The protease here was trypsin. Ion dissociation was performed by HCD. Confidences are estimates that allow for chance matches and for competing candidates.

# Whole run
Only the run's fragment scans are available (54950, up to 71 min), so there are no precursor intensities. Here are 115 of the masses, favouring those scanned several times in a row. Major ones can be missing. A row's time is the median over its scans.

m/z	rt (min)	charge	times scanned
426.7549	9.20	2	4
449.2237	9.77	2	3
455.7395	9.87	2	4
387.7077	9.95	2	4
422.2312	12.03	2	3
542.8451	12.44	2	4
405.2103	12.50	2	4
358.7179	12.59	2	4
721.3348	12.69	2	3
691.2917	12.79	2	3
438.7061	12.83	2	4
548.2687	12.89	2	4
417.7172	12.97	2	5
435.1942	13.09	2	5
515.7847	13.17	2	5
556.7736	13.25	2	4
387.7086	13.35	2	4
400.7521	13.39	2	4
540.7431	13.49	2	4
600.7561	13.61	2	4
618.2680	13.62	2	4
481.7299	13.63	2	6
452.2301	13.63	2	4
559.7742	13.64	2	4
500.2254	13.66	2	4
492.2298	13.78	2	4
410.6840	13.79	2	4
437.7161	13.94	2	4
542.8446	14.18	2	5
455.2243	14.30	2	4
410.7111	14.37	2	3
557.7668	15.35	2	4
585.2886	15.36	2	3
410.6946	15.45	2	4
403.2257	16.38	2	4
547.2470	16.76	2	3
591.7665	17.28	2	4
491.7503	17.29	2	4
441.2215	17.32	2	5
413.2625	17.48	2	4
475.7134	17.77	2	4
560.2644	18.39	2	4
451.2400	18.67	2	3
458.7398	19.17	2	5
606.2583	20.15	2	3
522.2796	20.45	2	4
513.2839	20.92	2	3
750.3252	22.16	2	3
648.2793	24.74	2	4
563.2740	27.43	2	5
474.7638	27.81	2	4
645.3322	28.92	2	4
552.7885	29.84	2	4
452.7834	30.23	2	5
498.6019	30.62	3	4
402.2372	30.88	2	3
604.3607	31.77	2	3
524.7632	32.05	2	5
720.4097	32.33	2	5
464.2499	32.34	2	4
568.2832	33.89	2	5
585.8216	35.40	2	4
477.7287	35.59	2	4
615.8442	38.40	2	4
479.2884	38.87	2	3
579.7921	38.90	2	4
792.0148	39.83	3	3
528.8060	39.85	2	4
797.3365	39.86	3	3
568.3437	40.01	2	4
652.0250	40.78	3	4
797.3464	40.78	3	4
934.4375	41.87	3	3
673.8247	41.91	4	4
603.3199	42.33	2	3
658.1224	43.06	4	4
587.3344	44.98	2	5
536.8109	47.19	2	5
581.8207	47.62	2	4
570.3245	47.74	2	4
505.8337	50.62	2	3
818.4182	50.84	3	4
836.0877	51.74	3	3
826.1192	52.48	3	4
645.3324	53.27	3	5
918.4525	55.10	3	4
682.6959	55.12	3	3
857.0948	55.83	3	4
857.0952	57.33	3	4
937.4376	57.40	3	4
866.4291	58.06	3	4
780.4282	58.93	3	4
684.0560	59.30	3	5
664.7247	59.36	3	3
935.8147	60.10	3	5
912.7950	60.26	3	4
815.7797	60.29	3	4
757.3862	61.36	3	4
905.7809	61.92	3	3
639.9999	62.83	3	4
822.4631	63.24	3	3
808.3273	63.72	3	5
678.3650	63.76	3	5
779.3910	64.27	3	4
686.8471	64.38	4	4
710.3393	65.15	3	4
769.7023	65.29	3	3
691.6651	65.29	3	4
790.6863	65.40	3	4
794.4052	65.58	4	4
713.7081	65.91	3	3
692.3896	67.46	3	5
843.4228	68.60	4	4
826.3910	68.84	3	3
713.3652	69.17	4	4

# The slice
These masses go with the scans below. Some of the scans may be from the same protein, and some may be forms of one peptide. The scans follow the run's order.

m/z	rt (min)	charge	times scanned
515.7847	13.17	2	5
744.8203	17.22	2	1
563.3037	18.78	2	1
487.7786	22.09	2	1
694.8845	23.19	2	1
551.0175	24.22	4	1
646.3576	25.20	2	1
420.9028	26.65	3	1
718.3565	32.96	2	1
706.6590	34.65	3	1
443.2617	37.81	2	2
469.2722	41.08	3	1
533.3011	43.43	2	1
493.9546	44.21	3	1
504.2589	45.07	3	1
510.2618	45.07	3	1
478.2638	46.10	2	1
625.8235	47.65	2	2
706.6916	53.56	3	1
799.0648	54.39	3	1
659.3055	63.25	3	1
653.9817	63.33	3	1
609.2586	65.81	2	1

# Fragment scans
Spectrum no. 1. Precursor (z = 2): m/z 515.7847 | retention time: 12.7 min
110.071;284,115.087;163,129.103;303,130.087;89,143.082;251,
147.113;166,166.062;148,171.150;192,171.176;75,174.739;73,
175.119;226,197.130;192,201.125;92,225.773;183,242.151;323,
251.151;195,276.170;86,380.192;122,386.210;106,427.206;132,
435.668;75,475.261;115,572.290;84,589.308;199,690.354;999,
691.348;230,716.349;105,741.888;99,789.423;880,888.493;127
Proposed peptide: AAVVTNAQTR
Assignment confidence: 99%
Runners-up: none close
Labelled peaks:
175.119,y1
276.170,y2
475.261,y4
589.308,y5
690.354,y6
789.423,y7
888.493,y8
143.082,b2
242.151,b3
386.210,y3-H2O
115.087,a2
201.125,int VT

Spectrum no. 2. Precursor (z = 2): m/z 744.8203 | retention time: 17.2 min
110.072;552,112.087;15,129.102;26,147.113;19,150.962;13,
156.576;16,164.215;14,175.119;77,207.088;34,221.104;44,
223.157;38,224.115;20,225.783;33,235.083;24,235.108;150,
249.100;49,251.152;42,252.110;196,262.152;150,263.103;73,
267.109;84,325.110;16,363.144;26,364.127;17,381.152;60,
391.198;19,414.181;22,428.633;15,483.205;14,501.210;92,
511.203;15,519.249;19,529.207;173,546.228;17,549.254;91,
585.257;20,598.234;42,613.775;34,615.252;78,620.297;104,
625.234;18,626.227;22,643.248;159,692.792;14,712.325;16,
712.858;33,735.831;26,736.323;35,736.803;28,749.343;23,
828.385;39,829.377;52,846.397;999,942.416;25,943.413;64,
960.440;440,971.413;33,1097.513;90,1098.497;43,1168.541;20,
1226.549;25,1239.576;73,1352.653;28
Proposed peptide: DFEHNPETQESR
Assignment confidence: 99%
Runners-up: none close
Labelled peaks:
175.119,y1
262.152,y2
391.198,y3
519.249,y4
620.297,y5
749.343,y6
846.397,y7
960.440,y8
549.254,y9²⁺
1226.549,y10
613.775,y10²⁺
263.103,b2
529.207,b4
643.248,b5
828.385,y7-H2O
829.377,y7-NH3
943.413,y8-NH3
625.234,b5-H2O
626.227,b5-NH3
235.108,a2
501.210,a4
615.252,a5
224.115,int HN-CO
249.100,int EH-H2O
252.110,int HN
267.109,int EH
363.144,int EHN-H2O
381.152,int EHN
414.181,int FEH
585.257,int PETQE
110.072,immonium H
112.087,immonium R-NH3

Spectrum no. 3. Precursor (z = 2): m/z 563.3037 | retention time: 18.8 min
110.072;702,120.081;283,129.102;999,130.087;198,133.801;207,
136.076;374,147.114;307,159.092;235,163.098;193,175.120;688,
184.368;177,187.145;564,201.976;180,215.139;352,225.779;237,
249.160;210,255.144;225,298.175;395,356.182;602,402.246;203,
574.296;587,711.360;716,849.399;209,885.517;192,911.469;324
Proposed peptide: TLTVHGDQVR
Assignment confidence: 98%
Runners-up: none close
Labelled peaks:
175.120,y1
402.246,y3
574.296,y5
711.360,y6
356.182,y6²⁺
911.469,y8
215.139,b2
298.175,b3-H2O
187.145,a2
110.072,immonium H

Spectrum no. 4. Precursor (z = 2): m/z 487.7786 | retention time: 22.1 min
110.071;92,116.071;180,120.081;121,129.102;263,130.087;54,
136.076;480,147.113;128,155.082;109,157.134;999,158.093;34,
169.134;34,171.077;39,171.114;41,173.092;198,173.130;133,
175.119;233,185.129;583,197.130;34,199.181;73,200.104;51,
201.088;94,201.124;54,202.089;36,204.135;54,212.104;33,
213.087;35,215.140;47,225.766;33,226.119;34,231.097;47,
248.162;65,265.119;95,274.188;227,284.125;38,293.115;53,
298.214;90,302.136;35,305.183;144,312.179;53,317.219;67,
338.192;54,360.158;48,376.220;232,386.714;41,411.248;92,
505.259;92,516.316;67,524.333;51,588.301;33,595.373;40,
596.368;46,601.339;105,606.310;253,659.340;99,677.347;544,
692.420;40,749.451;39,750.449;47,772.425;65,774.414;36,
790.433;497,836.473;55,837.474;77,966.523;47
Proposed peptide: ALLATEAGTK
Assignment confidence: 99%
Runners-up: none close
Labelled peaks:
147.113,y1
248.162,y2
305.183,y3
376.220,y4
505.259,y5
606.310,y6
677.347,y7
790.433,y8
185.129,b2
298.214,b3
129.102,y1-H2O
130.087,y1-NH3
588.301,y6-H2O
659.340,y7-H2O
772.425,y8-H2O
386.714,y8-H2O²⁺
157.134,a2
155.082,int AT-H2O
173.092,int AT
213.087,int TE-H2O
231.097,int TE
284.125,int ATE-H2O
302.136,int ATE
Looks chimeric with: AEYEESGPAIVHR/3 at m/z 486.57, with y1 175.119, b2 201.088, y2 312.179, y3 411.248, y4 524.333, y5 595.373, y6 692.420, y8 836.473

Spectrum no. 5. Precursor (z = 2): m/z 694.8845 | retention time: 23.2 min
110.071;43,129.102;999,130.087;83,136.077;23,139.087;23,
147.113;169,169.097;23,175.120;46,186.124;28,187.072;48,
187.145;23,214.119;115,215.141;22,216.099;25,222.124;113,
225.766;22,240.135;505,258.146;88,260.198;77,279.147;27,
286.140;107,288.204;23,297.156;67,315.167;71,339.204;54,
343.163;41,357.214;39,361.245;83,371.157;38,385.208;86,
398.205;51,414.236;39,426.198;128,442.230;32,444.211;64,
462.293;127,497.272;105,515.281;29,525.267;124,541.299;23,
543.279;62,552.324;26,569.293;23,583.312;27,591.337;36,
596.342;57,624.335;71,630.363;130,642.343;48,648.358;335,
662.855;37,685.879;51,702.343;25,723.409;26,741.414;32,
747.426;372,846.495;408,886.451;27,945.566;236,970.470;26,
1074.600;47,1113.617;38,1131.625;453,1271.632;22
Proposed peptide: EKGEVVVGETTLK
Assignment confidence: 99%
Runners-up: none close
Labelled peaks:
147.113,y1
260.198,y2
361.245,y3
462.293,y4
591.337,y5
648.358,y6
747.426,y7
846.495,y8
945.566,y9
1074.600,y10
1131.625,y11
630.363,y12²⁺
258.146,b2
315.167,b3
444.211,b4
543.279,b5
642.343,b6
741.414,b7
129.102,y1-H2O
130.087,y1-NH3
1113.617,y11-H2O
240.135,b2-H2O
297.156,b3-H2O
426.198,b4-H2O
525.267,b5-H2O
624.335,b6-H2O
723.409,b7-H2O
515.281,a5
685.879,prec-H2O²⁺
186.124,int KG
187.072,int GE
187.145,int TL-CO
215.141,int TL
286.140,int GEV
385.208,int GEVV
414.236,int KGEV

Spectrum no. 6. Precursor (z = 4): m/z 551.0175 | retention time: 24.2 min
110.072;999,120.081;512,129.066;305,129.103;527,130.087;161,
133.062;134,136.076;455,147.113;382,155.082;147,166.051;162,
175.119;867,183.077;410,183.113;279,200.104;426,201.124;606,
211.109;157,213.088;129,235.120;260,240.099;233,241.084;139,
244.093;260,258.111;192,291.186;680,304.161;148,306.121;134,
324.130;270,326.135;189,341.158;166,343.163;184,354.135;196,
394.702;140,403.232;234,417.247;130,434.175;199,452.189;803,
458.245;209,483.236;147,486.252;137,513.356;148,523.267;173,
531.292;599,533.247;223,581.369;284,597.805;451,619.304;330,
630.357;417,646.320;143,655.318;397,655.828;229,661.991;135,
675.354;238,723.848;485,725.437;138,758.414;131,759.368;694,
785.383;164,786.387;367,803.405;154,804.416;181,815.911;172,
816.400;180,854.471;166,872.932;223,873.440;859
Proposed peptide: AQEQNLAHDSYTFDHLRR
Assignment confidence: 99%
Runners-up: none close
Labelled peaks:
175.119,y1
581.369,y4
291.186,y4²⁺
597.805,y9²⁺
655.318,y10²⁺
723.848,y11²⁺
759.368,y12²⁺
815.911,y13²⁺
872.932,y14²⁺
200.104,b2
646.320,y10-H2O²⁺
183.077,b2-NH3
324.130,int AHD
110.072,immonium H
120.081,immonium F
136.076,immonium Y

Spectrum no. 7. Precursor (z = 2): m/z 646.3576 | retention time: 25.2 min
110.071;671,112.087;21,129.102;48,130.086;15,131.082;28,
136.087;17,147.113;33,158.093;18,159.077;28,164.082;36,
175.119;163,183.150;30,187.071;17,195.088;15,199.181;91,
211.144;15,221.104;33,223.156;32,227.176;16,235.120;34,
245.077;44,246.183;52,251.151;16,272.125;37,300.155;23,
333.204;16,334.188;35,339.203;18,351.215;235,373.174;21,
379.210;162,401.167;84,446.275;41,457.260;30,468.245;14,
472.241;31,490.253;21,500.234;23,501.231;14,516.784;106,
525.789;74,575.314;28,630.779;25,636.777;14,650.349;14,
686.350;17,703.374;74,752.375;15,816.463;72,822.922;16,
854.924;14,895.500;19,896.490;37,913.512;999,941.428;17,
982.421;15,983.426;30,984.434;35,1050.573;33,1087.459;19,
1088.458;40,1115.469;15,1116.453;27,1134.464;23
Proposed peptide: AGLHPIQESLAR
Assignment confidence: 99%
Runners-up: none close
Labelled peaks:
175.119,y1
446.275,y4
575.314,y5
703.374,y6
816.463,y7
913.512,y8
457.260,y8²⁺
1050.573,y9
525.789,y9²⁺
379.210,b4
158.093,y1-NH3
686.350,y6-NH3
895.500,y8-H2O
896.490,y8-NH3
516.784,y9-H2O²⁺
351.215,a4
183.150,int PI-CO
211.144,int PI
223.156,int LH-CO
235.120,int HP
251.151,int LH
339.203,int PIQ
468.245,int PIQE
110.071,immonium H
112.087,immonium R-NH3

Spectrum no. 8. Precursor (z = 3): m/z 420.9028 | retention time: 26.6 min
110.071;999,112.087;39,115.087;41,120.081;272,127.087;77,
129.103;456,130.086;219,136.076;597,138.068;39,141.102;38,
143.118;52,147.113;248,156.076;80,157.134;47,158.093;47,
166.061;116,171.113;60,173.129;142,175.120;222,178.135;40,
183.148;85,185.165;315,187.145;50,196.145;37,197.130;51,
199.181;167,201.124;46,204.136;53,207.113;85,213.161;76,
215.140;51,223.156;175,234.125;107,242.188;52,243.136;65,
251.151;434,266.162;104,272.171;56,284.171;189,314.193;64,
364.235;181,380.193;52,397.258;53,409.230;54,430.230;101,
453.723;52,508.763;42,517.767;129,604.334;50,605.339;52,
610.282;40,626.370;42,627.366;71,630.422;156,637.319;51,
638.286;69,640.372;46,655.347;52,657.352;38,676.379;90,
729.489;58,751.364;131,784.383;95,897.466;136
Proposed peptide: LLHLEEELHK
Assignment confidence: 99%
Runners-up: none close
Labelled peaks:
147.113,y1
284.171,y2
397.258,y3
655.347,y5
784.383,y6
897.466,y7
517.767,y8²⁺
364.235,b3
129.103,y1-H2O
130.086,y1-NH3
266.162,y2-H2O
508.763,y8-H2O²⁺
199.181,a2
380.193,int HLE
110.071,immonium H

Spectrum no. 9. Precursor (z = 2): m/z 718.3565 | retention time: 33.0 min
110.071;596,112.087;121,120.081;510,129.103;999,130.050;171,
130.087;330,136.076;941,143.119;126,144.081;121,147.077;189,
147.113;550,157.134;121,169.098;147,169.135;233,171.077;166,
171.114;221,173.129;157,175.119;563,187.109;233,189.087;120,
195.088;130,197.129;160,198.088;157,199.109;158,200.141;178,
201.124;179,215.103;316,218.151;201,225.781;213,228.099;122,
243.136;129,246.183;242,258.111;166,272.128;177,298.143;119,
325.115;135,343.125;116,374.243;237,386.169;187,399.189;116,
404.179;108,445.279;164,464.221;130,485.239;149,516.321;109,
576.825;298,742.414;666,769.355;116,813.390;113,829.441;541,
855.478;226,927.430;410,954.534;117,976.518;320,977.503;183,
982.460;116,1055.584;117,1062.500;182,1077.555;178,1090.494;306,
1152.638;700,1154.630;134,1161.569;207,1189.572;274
Proposed peptide: VDGSTFSPEAAGVAK
Assignment confidence: 99%
Runners-up: none close
Labelled peaks:
147.113,y1
218.151,y2
374.243,y4
445.279,y5
516.321,y6
742.414,y8
829.441,y9
976.518,y10
1077.555,y11
215.103,b2
272.128,b3
129.103,y1-H2O
130.087,y1-NH3
200.141,y2-H2O
201.124,y2-NH3
187.109,a2
298.143,int PEA
120.081,immonium F

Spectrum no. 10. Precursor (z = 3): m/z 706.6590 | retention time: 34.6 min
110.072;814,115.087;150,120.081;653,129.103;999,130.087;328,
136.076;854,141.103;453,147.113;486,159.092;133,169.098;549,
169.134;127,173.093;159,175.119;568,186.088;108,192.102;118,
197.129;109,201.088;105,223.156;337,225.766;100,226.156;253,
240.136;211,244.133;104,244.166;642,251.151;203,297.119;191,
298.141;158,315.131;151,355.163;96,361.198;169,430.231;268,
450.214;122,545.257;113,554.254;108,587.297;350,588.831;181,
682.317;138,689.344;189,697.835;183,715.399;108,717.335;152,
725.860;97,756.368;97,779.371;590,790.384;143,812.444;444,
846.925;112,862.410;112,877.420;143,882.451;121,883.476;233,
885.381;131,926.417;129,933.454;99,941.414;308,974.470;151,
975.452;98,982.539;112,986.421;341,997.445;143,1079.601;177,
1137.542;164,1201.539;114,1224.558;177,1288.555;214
Proposed peptide: APAEGGAYLSGFAM(+15.99)PHDGPEK
Assignment confidence: 95%
Runners-up: none close
Labelled peaks:
147.113,y1
430.231,y4
545.257,y5
682.317,y6
779.371,y7
926.417,y8
997.445,y9
1201.539,y11
1288.555,y12
975.452,y19²⁺
169.098,b2
240.136,b3
554.254,b7
974.470,b11
986.421,b20²⁺
129.103,y1-H2O
130.087,y1-NH3
862.410,y8-CH4SO
1137.542,y11-CH4SO
141.103,a2
173.093,int AE-CO
186.088,int GGA
201.088,int AE
298.141,int PAE
315.131,int AEGG
355.163,int PAEG
110.072,immonium H
120.081,immonium F
136.076,immonium Y

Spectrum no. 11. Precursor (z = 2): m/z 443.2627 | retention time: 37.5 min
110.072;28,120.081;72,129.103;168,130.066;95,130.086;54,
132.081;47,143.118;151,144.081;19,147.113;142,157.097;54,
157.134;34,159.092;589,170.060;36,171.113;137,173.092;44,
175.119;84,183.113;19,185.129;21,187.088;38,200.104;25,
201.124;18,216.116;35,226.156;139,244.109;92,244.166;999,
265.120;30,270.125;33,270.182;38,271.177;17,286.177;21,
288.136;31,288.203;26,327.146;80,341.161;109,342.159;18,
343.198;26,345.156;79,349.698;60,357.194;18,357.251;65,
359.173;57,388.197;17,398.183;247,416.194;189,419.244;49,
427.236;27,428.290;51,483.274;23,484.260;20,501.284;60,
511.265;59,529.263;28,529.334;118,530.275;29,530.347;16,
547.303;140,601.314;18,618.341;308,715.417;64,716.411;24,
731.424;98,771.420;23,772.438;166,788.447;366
Proposed peptide: LGWTAIPK
Assignment confidence: 99%
Runners-up: none close
Labelled peaks:
147.113,y1
244.166,y2
357.251,y3
428.290,y4
529.334,y5
715.417,y6
772.438,y7
171.113,b2
357.194,b3
129.103,y1-H2O
130.086,y1-NH3
226.156,y2-H2O
349.698,y6-NH3²⁺
511.265,b5-H2O
143.118,a2
157.134,int AI-CO
173.092,int TA
185.129,int AI
244.109,int GW
270.125,int WT-H2O
286.177,int TAI
288.136,int WT
327.146,int GWT-H2O
341.161,int WTA-H2O
345.156,int GWT
359.173,int WTA
416.194,int GWTA
159.092,immonium W
Looks chimeric with: VGLAQMLR/2 at m/z 444.26, with b2 157.097, y1 175.119, b3 270.182, y2 288.203, y3 419.244, y4 547.303, y5 618.341, y6 731.424, y7 788.447

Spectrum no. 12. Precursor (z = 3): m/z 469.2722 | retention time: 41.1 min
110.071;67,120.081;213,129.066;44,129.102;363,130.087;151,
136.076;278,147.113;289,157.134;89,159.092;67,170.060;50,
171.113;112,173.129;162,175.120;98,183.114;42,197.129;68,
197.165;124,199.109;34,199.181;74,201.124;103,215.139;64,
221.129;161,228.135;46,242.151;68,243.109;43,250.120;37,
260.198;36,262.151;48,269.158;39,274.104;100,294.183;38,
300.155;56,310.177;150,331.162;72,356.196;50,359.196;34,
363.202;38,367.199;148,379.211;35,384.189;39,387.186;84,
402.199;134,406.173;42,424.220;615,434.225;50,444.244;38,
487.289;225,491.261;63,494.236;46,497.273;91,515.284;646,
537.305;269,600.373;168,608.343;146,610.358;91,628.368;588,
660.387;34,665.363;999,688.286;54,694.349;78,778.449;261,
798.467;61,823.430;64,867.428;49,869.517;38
Proposed peptide: KSDAILLGAIGGYK
Assignment confidence: 99%
Runners-up: none close
Labelled peaks:
147.113,y1
310.177,y2
367.199,y3
424.220,y4
537.305,y5
269.158,y5²⁺
608.343,y6
665.363,y7
778.449,y8
331.162,b3
402.199,b4
515.284,b5
628.368,b6
798.467,b8
869.517,b9
129.102,y1-H2O
130.087,y1-NH3
199.109,b2-NH3
384.189,b4-H2O
497.273,b5-H2O
610.358,b6-H2O
487.289,a5
600.373,a6
129.066,int GA
171.113,int LG
228.135,int IGG
242.151,int LGA
274.104,int SDA
300.155,int DAI
387.186,int SDAI
136.076,immonium Y

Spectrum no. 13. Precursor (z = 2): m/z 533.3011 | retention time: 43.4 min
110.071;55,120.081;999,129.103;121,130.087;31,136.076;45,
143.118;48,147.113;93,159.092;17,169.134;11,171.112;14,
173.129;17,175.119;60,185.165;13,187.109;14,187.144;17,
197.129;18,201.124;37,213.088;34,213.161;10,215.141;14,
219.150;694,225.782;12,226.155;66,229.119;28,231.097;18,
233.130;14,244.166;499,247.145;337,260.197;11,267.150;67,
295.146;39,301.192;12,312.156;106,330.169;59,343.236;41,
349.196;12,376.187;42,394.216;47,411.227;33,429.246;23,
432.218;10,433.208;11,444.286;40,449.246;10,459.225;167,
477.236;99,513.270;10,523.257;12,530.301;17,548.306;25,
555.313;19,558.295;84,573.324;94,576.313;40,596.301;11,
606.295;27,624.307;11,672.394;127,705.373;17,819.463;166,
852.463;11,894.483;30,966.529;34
Proposed peptide: VFFVETVPK
Assignment confidence: 99%
Runners-up: none close
Labelled peaks:
147.113,y1
244.166,y2
343.236,y3
444.286,y4
573.324,y5
672.394,y6
819.463,y7
966.529,y8
247.145,b2
394.216,b3
129.103,y1-H2O
130.087,y1-NH3
226.155,y2-H2O
555.313,y5-H2O
219.150,a2
169.134,int VP-CO
173.129,int TV-CO
197.129,int VP
201.124,int TV
213.088,int ET-H2O
229.119,int VE
231.097,int ET
267.150,int FF-CO
295.146,int FF
312.156,int VET-H2O
330.169,int VET
376.187,int FVE
477.236,int FVET
523.257,int FFVE
120.081,immonium F

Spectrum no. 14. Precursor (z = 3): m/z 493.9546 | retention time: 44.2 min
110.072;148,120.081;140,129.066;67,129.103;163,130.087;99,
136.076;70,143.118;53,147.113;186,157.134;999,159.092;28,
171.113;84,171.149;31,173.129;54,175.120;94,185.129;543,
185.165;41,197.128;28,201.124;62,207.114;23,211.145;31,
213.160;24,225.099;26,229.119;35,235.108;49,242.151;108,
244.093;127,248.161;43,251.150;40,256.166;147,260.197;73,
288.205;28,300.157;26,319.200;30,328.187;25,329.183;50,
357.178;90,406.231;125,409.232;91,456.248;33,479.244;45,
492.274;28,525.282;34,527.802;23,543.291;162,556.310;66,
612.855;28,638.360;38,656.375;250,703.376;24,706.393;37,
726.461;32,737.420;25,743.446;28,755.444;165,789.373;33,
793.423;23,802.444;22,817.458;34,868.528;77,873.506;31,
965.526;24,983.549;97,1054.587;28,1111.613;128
Proposed peptide: ALALGADLVLHSATK
Assignment confidence: 99%
Runners-up: none close
Labelled peaks:
147.113,y1
248.161,y2
319.200,y3
406.231,y4
543.291,y5
656.375,y6
755.444,y7
868.528,y8
983.549,y9
1054.587,y10
527.802,y10²⁺
1111.613,y11
556.310,y11²⁺
612.855,y12²⁺
185.129,b2
256.166,b3
129.103,y1-H2O
130.087,y1-NH3
525.282,y5-H2O
638.360,y6-H2O
157.134,a2
129.066,int GA
143.118,int LG-CO
171.113,int LG
185.165,int LV-CO
201.124,int DL-CO
213.160,int LV
225.099,int HS
229.119,int DL
242.151,int ALG
244.093,int GAD
251.150,int LH
300.157,int ADL
328.187,int DLV
357.178,int LGAD
110.072,immonium H

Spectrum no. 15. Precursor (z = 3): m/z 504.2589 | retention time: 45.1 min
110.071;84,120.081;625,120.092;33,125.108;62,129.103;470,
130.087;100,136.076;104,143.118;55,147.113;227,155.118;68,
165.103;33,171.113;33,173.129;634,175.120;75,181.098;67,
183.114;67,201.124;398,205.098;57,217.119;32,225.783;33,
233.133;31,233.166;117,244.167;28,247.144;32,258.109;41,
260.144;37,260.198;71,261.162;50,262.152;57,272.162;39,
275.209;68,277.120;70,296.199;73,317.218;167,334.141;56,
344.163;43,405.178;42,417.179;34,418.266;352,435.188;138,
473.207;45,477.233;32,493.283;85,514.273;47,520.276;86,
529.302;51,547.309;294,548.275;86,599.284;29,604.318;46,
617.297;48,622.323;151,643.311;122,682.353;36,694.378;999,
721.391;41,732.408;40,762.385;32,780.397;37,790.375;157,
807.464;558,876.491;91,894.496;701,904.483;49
Proposed peptide: GLTPYE(-18.01)FVESMKK
Assignment confidence: 60%
Runners-up: GLT(-18.01)PYEFVESMKK, probability 20%
The peaks do not settle the modification site.
Labelled peaks under the best match:
147.113,y1
275.209,y2
493.283,y4
247.144,y4²⁺
622.323,y5
721.391,y6
171.113,b2
272.162,b3
643.311,b6
790.375,b7
129.103,y1-H2O
130.087,y1-NH3
604.318,y5-H2O
514.273,b5-H2O
143.118,a2
244.167,a3
762.385,a7
473.207,int TPYE(-18.01)
120.081,immonium F
136.076,immonium Y

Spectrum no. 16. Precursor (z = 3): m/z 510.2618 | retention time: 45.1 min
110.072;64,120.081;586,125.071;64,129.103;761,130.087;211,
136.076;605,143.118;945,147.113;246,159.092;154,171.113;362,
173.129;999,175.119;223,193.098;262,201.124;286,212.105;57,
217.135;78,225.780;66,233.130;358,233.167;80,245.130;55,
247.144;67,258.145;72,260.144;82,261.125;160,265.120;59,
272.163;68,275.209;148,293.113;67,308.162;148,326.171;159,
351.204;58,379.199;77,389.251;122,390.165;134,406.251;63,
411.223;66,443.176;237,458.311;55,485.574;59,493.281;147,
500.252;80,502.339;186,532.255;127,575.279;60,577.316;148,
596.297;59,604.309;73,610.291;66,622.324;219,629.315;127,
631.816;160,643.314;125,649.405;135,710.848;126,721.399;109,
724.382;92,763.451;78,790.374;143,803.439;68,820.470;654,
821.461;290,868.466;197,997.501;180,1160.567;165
Proposed peptide: GLTPYEFVESMKK
Assignment confidence: 99%
Runners-up: none close
Labelled peaks:
147.113,y1
275.209,y2
406.251,y3
493.281,y4
247.144,y4²⁺
622.324,y5
721.399,y6
868.466,y7
997.501,y8
1160.567,y9
629.315,y10²⁺
171.113,b2
272.163,b3
129.103,y1-H2O
130.087,y1-NH3
604.309,y5-H2O
351.204,b4-H2O
643.314,b6-H2O
790.374,b7-H2O
143.118,a2
390.165,int PYE
120.081,immonium F
136.076,immonium Y
Looks chimeric with: SLGNFITIR/2 at m/z 510.79, with y1 175.119, b2 201.124, b3 258.145, y3 389.251, y4 502.339, y5 649.405, y6 763.451, y7 820.470

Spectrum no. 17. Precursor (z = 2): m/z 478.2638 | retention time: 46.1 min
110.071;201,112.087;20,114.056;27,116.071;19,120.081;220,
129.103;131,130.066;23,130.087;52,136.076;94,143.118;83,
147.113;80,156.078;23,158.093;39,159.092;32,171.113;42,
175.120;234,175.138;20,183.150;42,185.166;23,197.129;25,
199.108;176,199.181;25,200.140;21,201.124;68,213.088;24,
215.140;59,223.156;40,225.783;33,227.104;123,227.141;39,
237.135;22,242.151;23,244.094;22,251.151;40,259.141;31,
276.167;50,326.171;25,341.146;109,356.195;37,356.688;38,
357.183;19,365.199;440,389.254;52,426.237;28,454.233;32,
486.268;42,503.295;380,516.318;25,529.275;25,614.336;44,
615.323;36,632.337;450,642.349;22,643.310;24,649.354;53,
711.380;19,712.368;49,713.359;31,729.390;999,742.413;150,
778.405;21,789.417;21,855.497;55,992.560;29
Proposed peptide: (+42.01)-ALPENLTR
Assignment confidence: 99%
Runners-up: none close
Labelled peaks:
175.120,y1
276.167,y2
389.254,y3
503.295,y4
632.337,y5
729.390,y6
365.199,y6²⁺
114.056,b1
227.141,b2
158.093,y1-NH3
259.141,y2-NH3
486.268,y4-NH3
711.380,y6-H2O
712.368,y6-NH3
356.195,y6-H2O²⁺
356.688,y6-NH3²⁺
197.129,int LT-H2O
199.108,int PE-CO
215.140,int LT
227.104,int PE
244.094,int EN
341.146,int PEN
454.233,int LPEN
112.087,immonium R-NH3

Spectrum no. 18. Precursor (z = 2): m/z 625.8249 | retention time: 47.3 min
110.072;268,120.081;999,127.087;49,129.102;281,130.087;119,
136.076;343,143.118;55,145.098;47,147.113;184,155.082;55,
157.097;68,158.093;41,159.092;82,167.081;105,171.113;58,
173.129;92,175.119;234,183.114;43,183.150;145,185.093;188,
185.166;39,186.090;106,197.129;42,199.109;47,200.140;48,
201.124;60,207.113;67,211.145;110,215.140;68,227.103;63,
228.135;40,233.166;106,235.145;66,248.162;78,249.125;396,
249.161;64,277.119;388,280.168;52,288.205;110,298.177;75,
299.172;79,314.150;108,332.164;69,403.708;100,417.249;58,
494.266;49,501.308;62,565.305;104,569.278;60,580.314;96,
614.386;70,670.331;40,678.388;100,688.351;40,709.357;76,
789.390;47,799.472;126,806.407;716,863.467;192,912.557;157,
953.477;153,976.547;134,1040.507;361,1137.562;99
Proposed peptide: LPSFPEYEIR
Assignment confidence: 99%
Runners-up: none close
Labelled peaks:
175.119,y1
288.205,y2
417.249,y3
580.314,y4
709.357,y5
806.407,y6
403.708,y6²⁺
953.477,y7
1040.507,y8
1137.562,y9
569.278,y9²⁺
211.145,b2
298.177,b3
158.093,y1-NH3
789.390,y6-NH3
280.168,b3-H2O
183.150,a2
157.097,int PS-CO
167.081,int PS-H2O
185.093,int PS
199.109,int PE-CO
227.103,int PE
314.150,int PSF-H2O
332.164,int PSF
120.081,immonium F
136.076,immonium Y

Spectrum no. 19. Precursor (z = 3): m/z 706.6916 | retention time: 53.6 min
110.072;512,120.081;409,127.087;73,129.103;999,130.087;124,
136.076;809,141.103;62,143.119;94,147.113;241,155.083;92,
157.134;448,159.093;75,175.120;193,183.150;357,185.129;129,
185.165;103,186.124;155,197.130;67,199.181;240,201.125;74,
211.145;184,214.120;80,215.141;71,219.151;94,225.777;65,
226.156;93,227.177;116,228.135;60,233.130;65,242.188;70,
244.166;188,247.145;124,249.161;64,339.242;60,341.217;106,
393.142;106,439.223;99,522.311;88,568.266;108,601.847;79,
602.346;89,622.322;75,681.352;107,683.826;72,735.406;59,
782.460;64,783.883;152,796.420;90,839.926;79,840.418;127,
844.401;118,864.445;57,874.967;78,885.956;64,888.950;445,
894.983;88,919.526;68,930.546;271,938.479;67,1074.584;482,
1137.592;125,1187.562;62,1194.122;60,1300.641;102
Proposed peptide: ALYNDLKLEDVYLEYEK
Assignment confidence: 99%
Runners-up: none close
Labelled peaks:
147.113,y1
439.223,y3
568.266,y4
681.352,y5
844.401,y6
1187.562,y9
1300.641,y10
885.956,y14²⁺
185.129,b2
840.418,b14²⁺
129.103,y1-H2O
130.087,y1-NH3
157.134,a2
393.142,int YND
136.076,immonium Y

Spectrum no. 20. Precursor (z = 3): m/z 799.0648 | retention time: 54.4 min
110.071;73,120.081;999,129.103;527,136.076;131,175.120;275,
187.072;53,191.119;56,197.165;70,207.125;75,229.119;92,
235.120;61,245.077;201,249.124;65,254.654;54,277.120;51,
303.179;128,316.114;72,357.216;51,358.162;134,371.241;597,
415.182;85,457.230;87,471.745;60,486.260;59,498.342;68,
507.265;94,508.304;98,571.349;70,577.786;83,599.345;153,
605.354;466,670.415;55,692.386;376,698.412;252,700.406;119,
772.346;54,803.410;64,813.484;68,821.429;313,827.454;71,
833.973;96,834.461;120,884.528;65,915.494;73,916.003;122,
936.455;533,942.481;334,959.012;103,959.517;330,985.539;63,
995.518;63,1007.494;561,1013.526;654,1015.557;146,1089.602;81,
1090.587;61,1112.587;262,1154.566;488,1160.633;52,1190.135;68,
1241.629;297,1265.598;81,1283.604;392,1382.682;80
Proposed peptide: KIDELVEDAVEFADESPHPVR
Assignment confidence: 99%
Runners-up: none close
Labelled peaks:
175.120,y1
371.241,y3
508.304,y4
254.654,y4²⁺
605.354,y5
303.179,y5²⁺
692.386,y6
821.429,y7
936.455,y8
1007.494,y9
1154.566,y10
577.786,y10²⁺
1283.604,y11
1382.682,y12
357.216,b3
486.260,b4
599.345,b5
698.412,b6
827.454,b7
942.481,b8
471.745,b8²⁺
1013.526,b9
507.265,b9²⁺
1112.587,b10
1241.629,b11
1265.598,y11-H2O
235.120,b4-NH3²⁺
995.518,b9-H2O
571.349,a5
670.415,a6
187.072,int DA
229.119,int ID
245.077,int DE
249.124,int EF-CO
277.120,int EF
316.114,int EDA
358.162,int IDE
415.182,int VEDA
457.230,int DELV
110.071,immonium H
120.081,immonium F
Looks chimeric with: RVTELTLAEFLSYGPQREESVTGKPLLR/4 at m/z 798.19, with y4 498.342, b6 700.406, b7 813.484, b8 884.528, b10 1160.633

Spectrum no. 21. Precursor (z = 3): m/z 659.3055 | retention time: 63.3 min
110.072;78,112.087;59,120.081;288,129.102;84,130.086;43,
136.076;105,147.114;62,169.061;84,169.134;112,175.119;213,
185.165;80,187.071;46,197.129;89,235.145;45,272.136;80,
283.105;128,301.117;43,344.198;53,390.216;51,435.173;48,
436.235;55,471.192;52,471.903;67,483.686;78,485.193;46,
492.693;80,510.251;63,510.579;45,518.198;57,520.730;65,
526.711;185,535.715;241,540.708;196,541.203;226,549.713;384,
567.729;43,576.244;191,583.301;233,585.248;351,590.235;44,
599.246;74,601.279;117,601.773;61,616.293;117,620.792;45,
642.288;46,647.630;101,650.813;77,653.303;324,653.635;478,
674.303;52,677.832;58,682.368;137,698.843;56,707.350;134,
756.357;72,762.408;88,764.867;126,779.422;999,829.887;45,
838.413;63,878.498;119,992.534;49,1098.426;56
Proposed peptide: not identified

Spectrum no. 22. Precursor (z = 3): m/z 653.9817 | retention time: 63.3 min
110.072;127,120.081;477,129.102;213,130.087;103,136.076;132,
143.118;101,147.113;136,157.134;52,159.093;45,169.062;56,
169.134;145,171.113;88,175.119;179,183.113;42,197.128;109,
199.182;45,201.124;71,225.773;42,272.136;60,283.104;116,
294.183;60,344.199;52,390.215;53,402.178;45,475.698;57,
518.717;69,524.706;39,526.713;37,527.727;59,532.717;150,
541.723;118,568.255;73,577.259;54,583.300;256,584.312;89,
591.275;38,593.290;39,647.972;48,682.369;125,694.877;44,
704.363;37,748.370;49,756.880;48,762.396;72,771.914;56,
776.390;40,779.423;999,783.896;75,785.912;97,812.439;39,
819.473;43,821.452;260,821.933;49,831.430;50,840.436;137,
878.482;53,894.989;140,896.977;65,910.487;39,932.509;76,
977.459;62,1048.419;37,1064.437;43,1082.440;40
Proposed peptide: EGNFDLVGNNVPVFFNR plus a sodium ion in place of a proton (+21.982 Da), site not determined
Assignment confidence: 40%
Runners-up: none close
Labelled peaks:
175.119,y1
583.300,y4
682.369,y5
779.423,y6
390.215,y6²⁺
878.482,y7
756.880,y13²⁺
272.136,y2-NH3
762.396,y6-NH3
748.370,y13-NH3²⁺
169.062,b2-H2O
283.104,b3-H2O
1064.437,b10-H2O
647.972,prec-H2O³⁺
169.134,int VP-CO
197.128,int VP
344.199,int PVF
120.081,immonium F

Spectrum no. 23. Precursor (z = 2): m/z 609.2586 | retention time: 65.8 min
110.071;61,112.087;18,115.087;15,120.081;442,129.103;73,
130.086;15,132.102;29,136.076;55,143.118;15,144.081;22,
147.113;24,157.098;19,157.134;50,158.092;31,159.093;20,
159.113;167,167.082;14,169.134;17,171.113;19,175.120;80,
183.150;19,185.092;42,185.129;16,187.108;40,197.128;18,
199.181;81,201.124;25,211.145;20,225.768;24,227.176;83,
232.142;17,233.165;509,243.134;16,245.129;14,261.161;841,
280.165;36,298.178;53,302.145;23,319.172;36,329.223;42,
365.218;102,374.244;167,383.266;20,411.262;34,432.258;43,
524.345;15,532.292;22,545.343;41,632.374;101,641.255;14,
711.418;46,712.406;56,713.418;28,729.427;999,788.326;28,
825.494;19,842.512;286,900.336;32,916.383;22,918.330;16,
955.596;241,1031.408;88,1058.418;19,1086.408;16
Proposed peptide: SVDQFWDGEL + a sodium ion in place of a proton (+21.982 Da) (site open)
Assignment confidence: 50%
Runners-up: none close
Labelled peaks:
132.102,y1
641.255,y5
788.326,y6
916.383,y7
1031.408,y8
187.108,b2
1086.408,b9
159.113,a2
1058.418,a9
120.081,immonium F
159.093,immonium W

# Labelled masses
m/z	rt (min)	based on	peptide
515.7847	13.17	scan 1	AAVVTNAQTR
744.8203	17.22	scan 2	DFEHNPETQESR
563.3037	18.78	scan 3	TLTVHGDQVR
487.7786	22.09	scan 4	ALLATEAGTK
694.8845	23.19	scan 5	EKGEVVVGETTLK
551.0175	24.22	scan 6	AQEQNLAHDSYTFDHLRR
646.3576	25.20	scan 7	AGLHPIQESLAR
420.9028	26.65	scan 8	LLHLEEELHK
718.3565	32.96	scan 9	VDGSTFSPEAAGVAK
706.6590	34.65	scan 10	APAEGGAYLSGFAM(+15.99)PHDGPEK
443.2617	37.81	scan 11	LGWTAIPK
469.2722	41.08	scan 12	KSDAILLGAIGGYK
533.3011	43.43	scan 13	VFFVETVPK
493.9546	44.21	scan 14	ALALGADLVLHSATK
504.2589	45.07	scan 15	GLTPYE(-18.01)FVESMKK (uncertain)
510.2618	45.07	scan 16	GLTPYEFVESMKK
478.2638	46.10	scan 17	(+42.01)-ALPENLTR
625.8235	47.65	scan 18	LPSFPEYEIR
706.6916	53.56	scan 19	ALYNDLKLEDVYLEYEK
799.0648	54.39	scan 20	KIDELVEDAVEFADESPHPVR
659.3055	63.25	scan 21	unknown
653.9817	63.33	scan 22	EGNFDLVGNNVPVFFNR with a sodium ion in place of a proton (+21.982 Da); the site is not settled (only a guess)
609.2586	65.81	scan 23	SVDQFWDGEL with a sodium ion in place of a proton (+21.982 Da); the site is not settled (uncertain)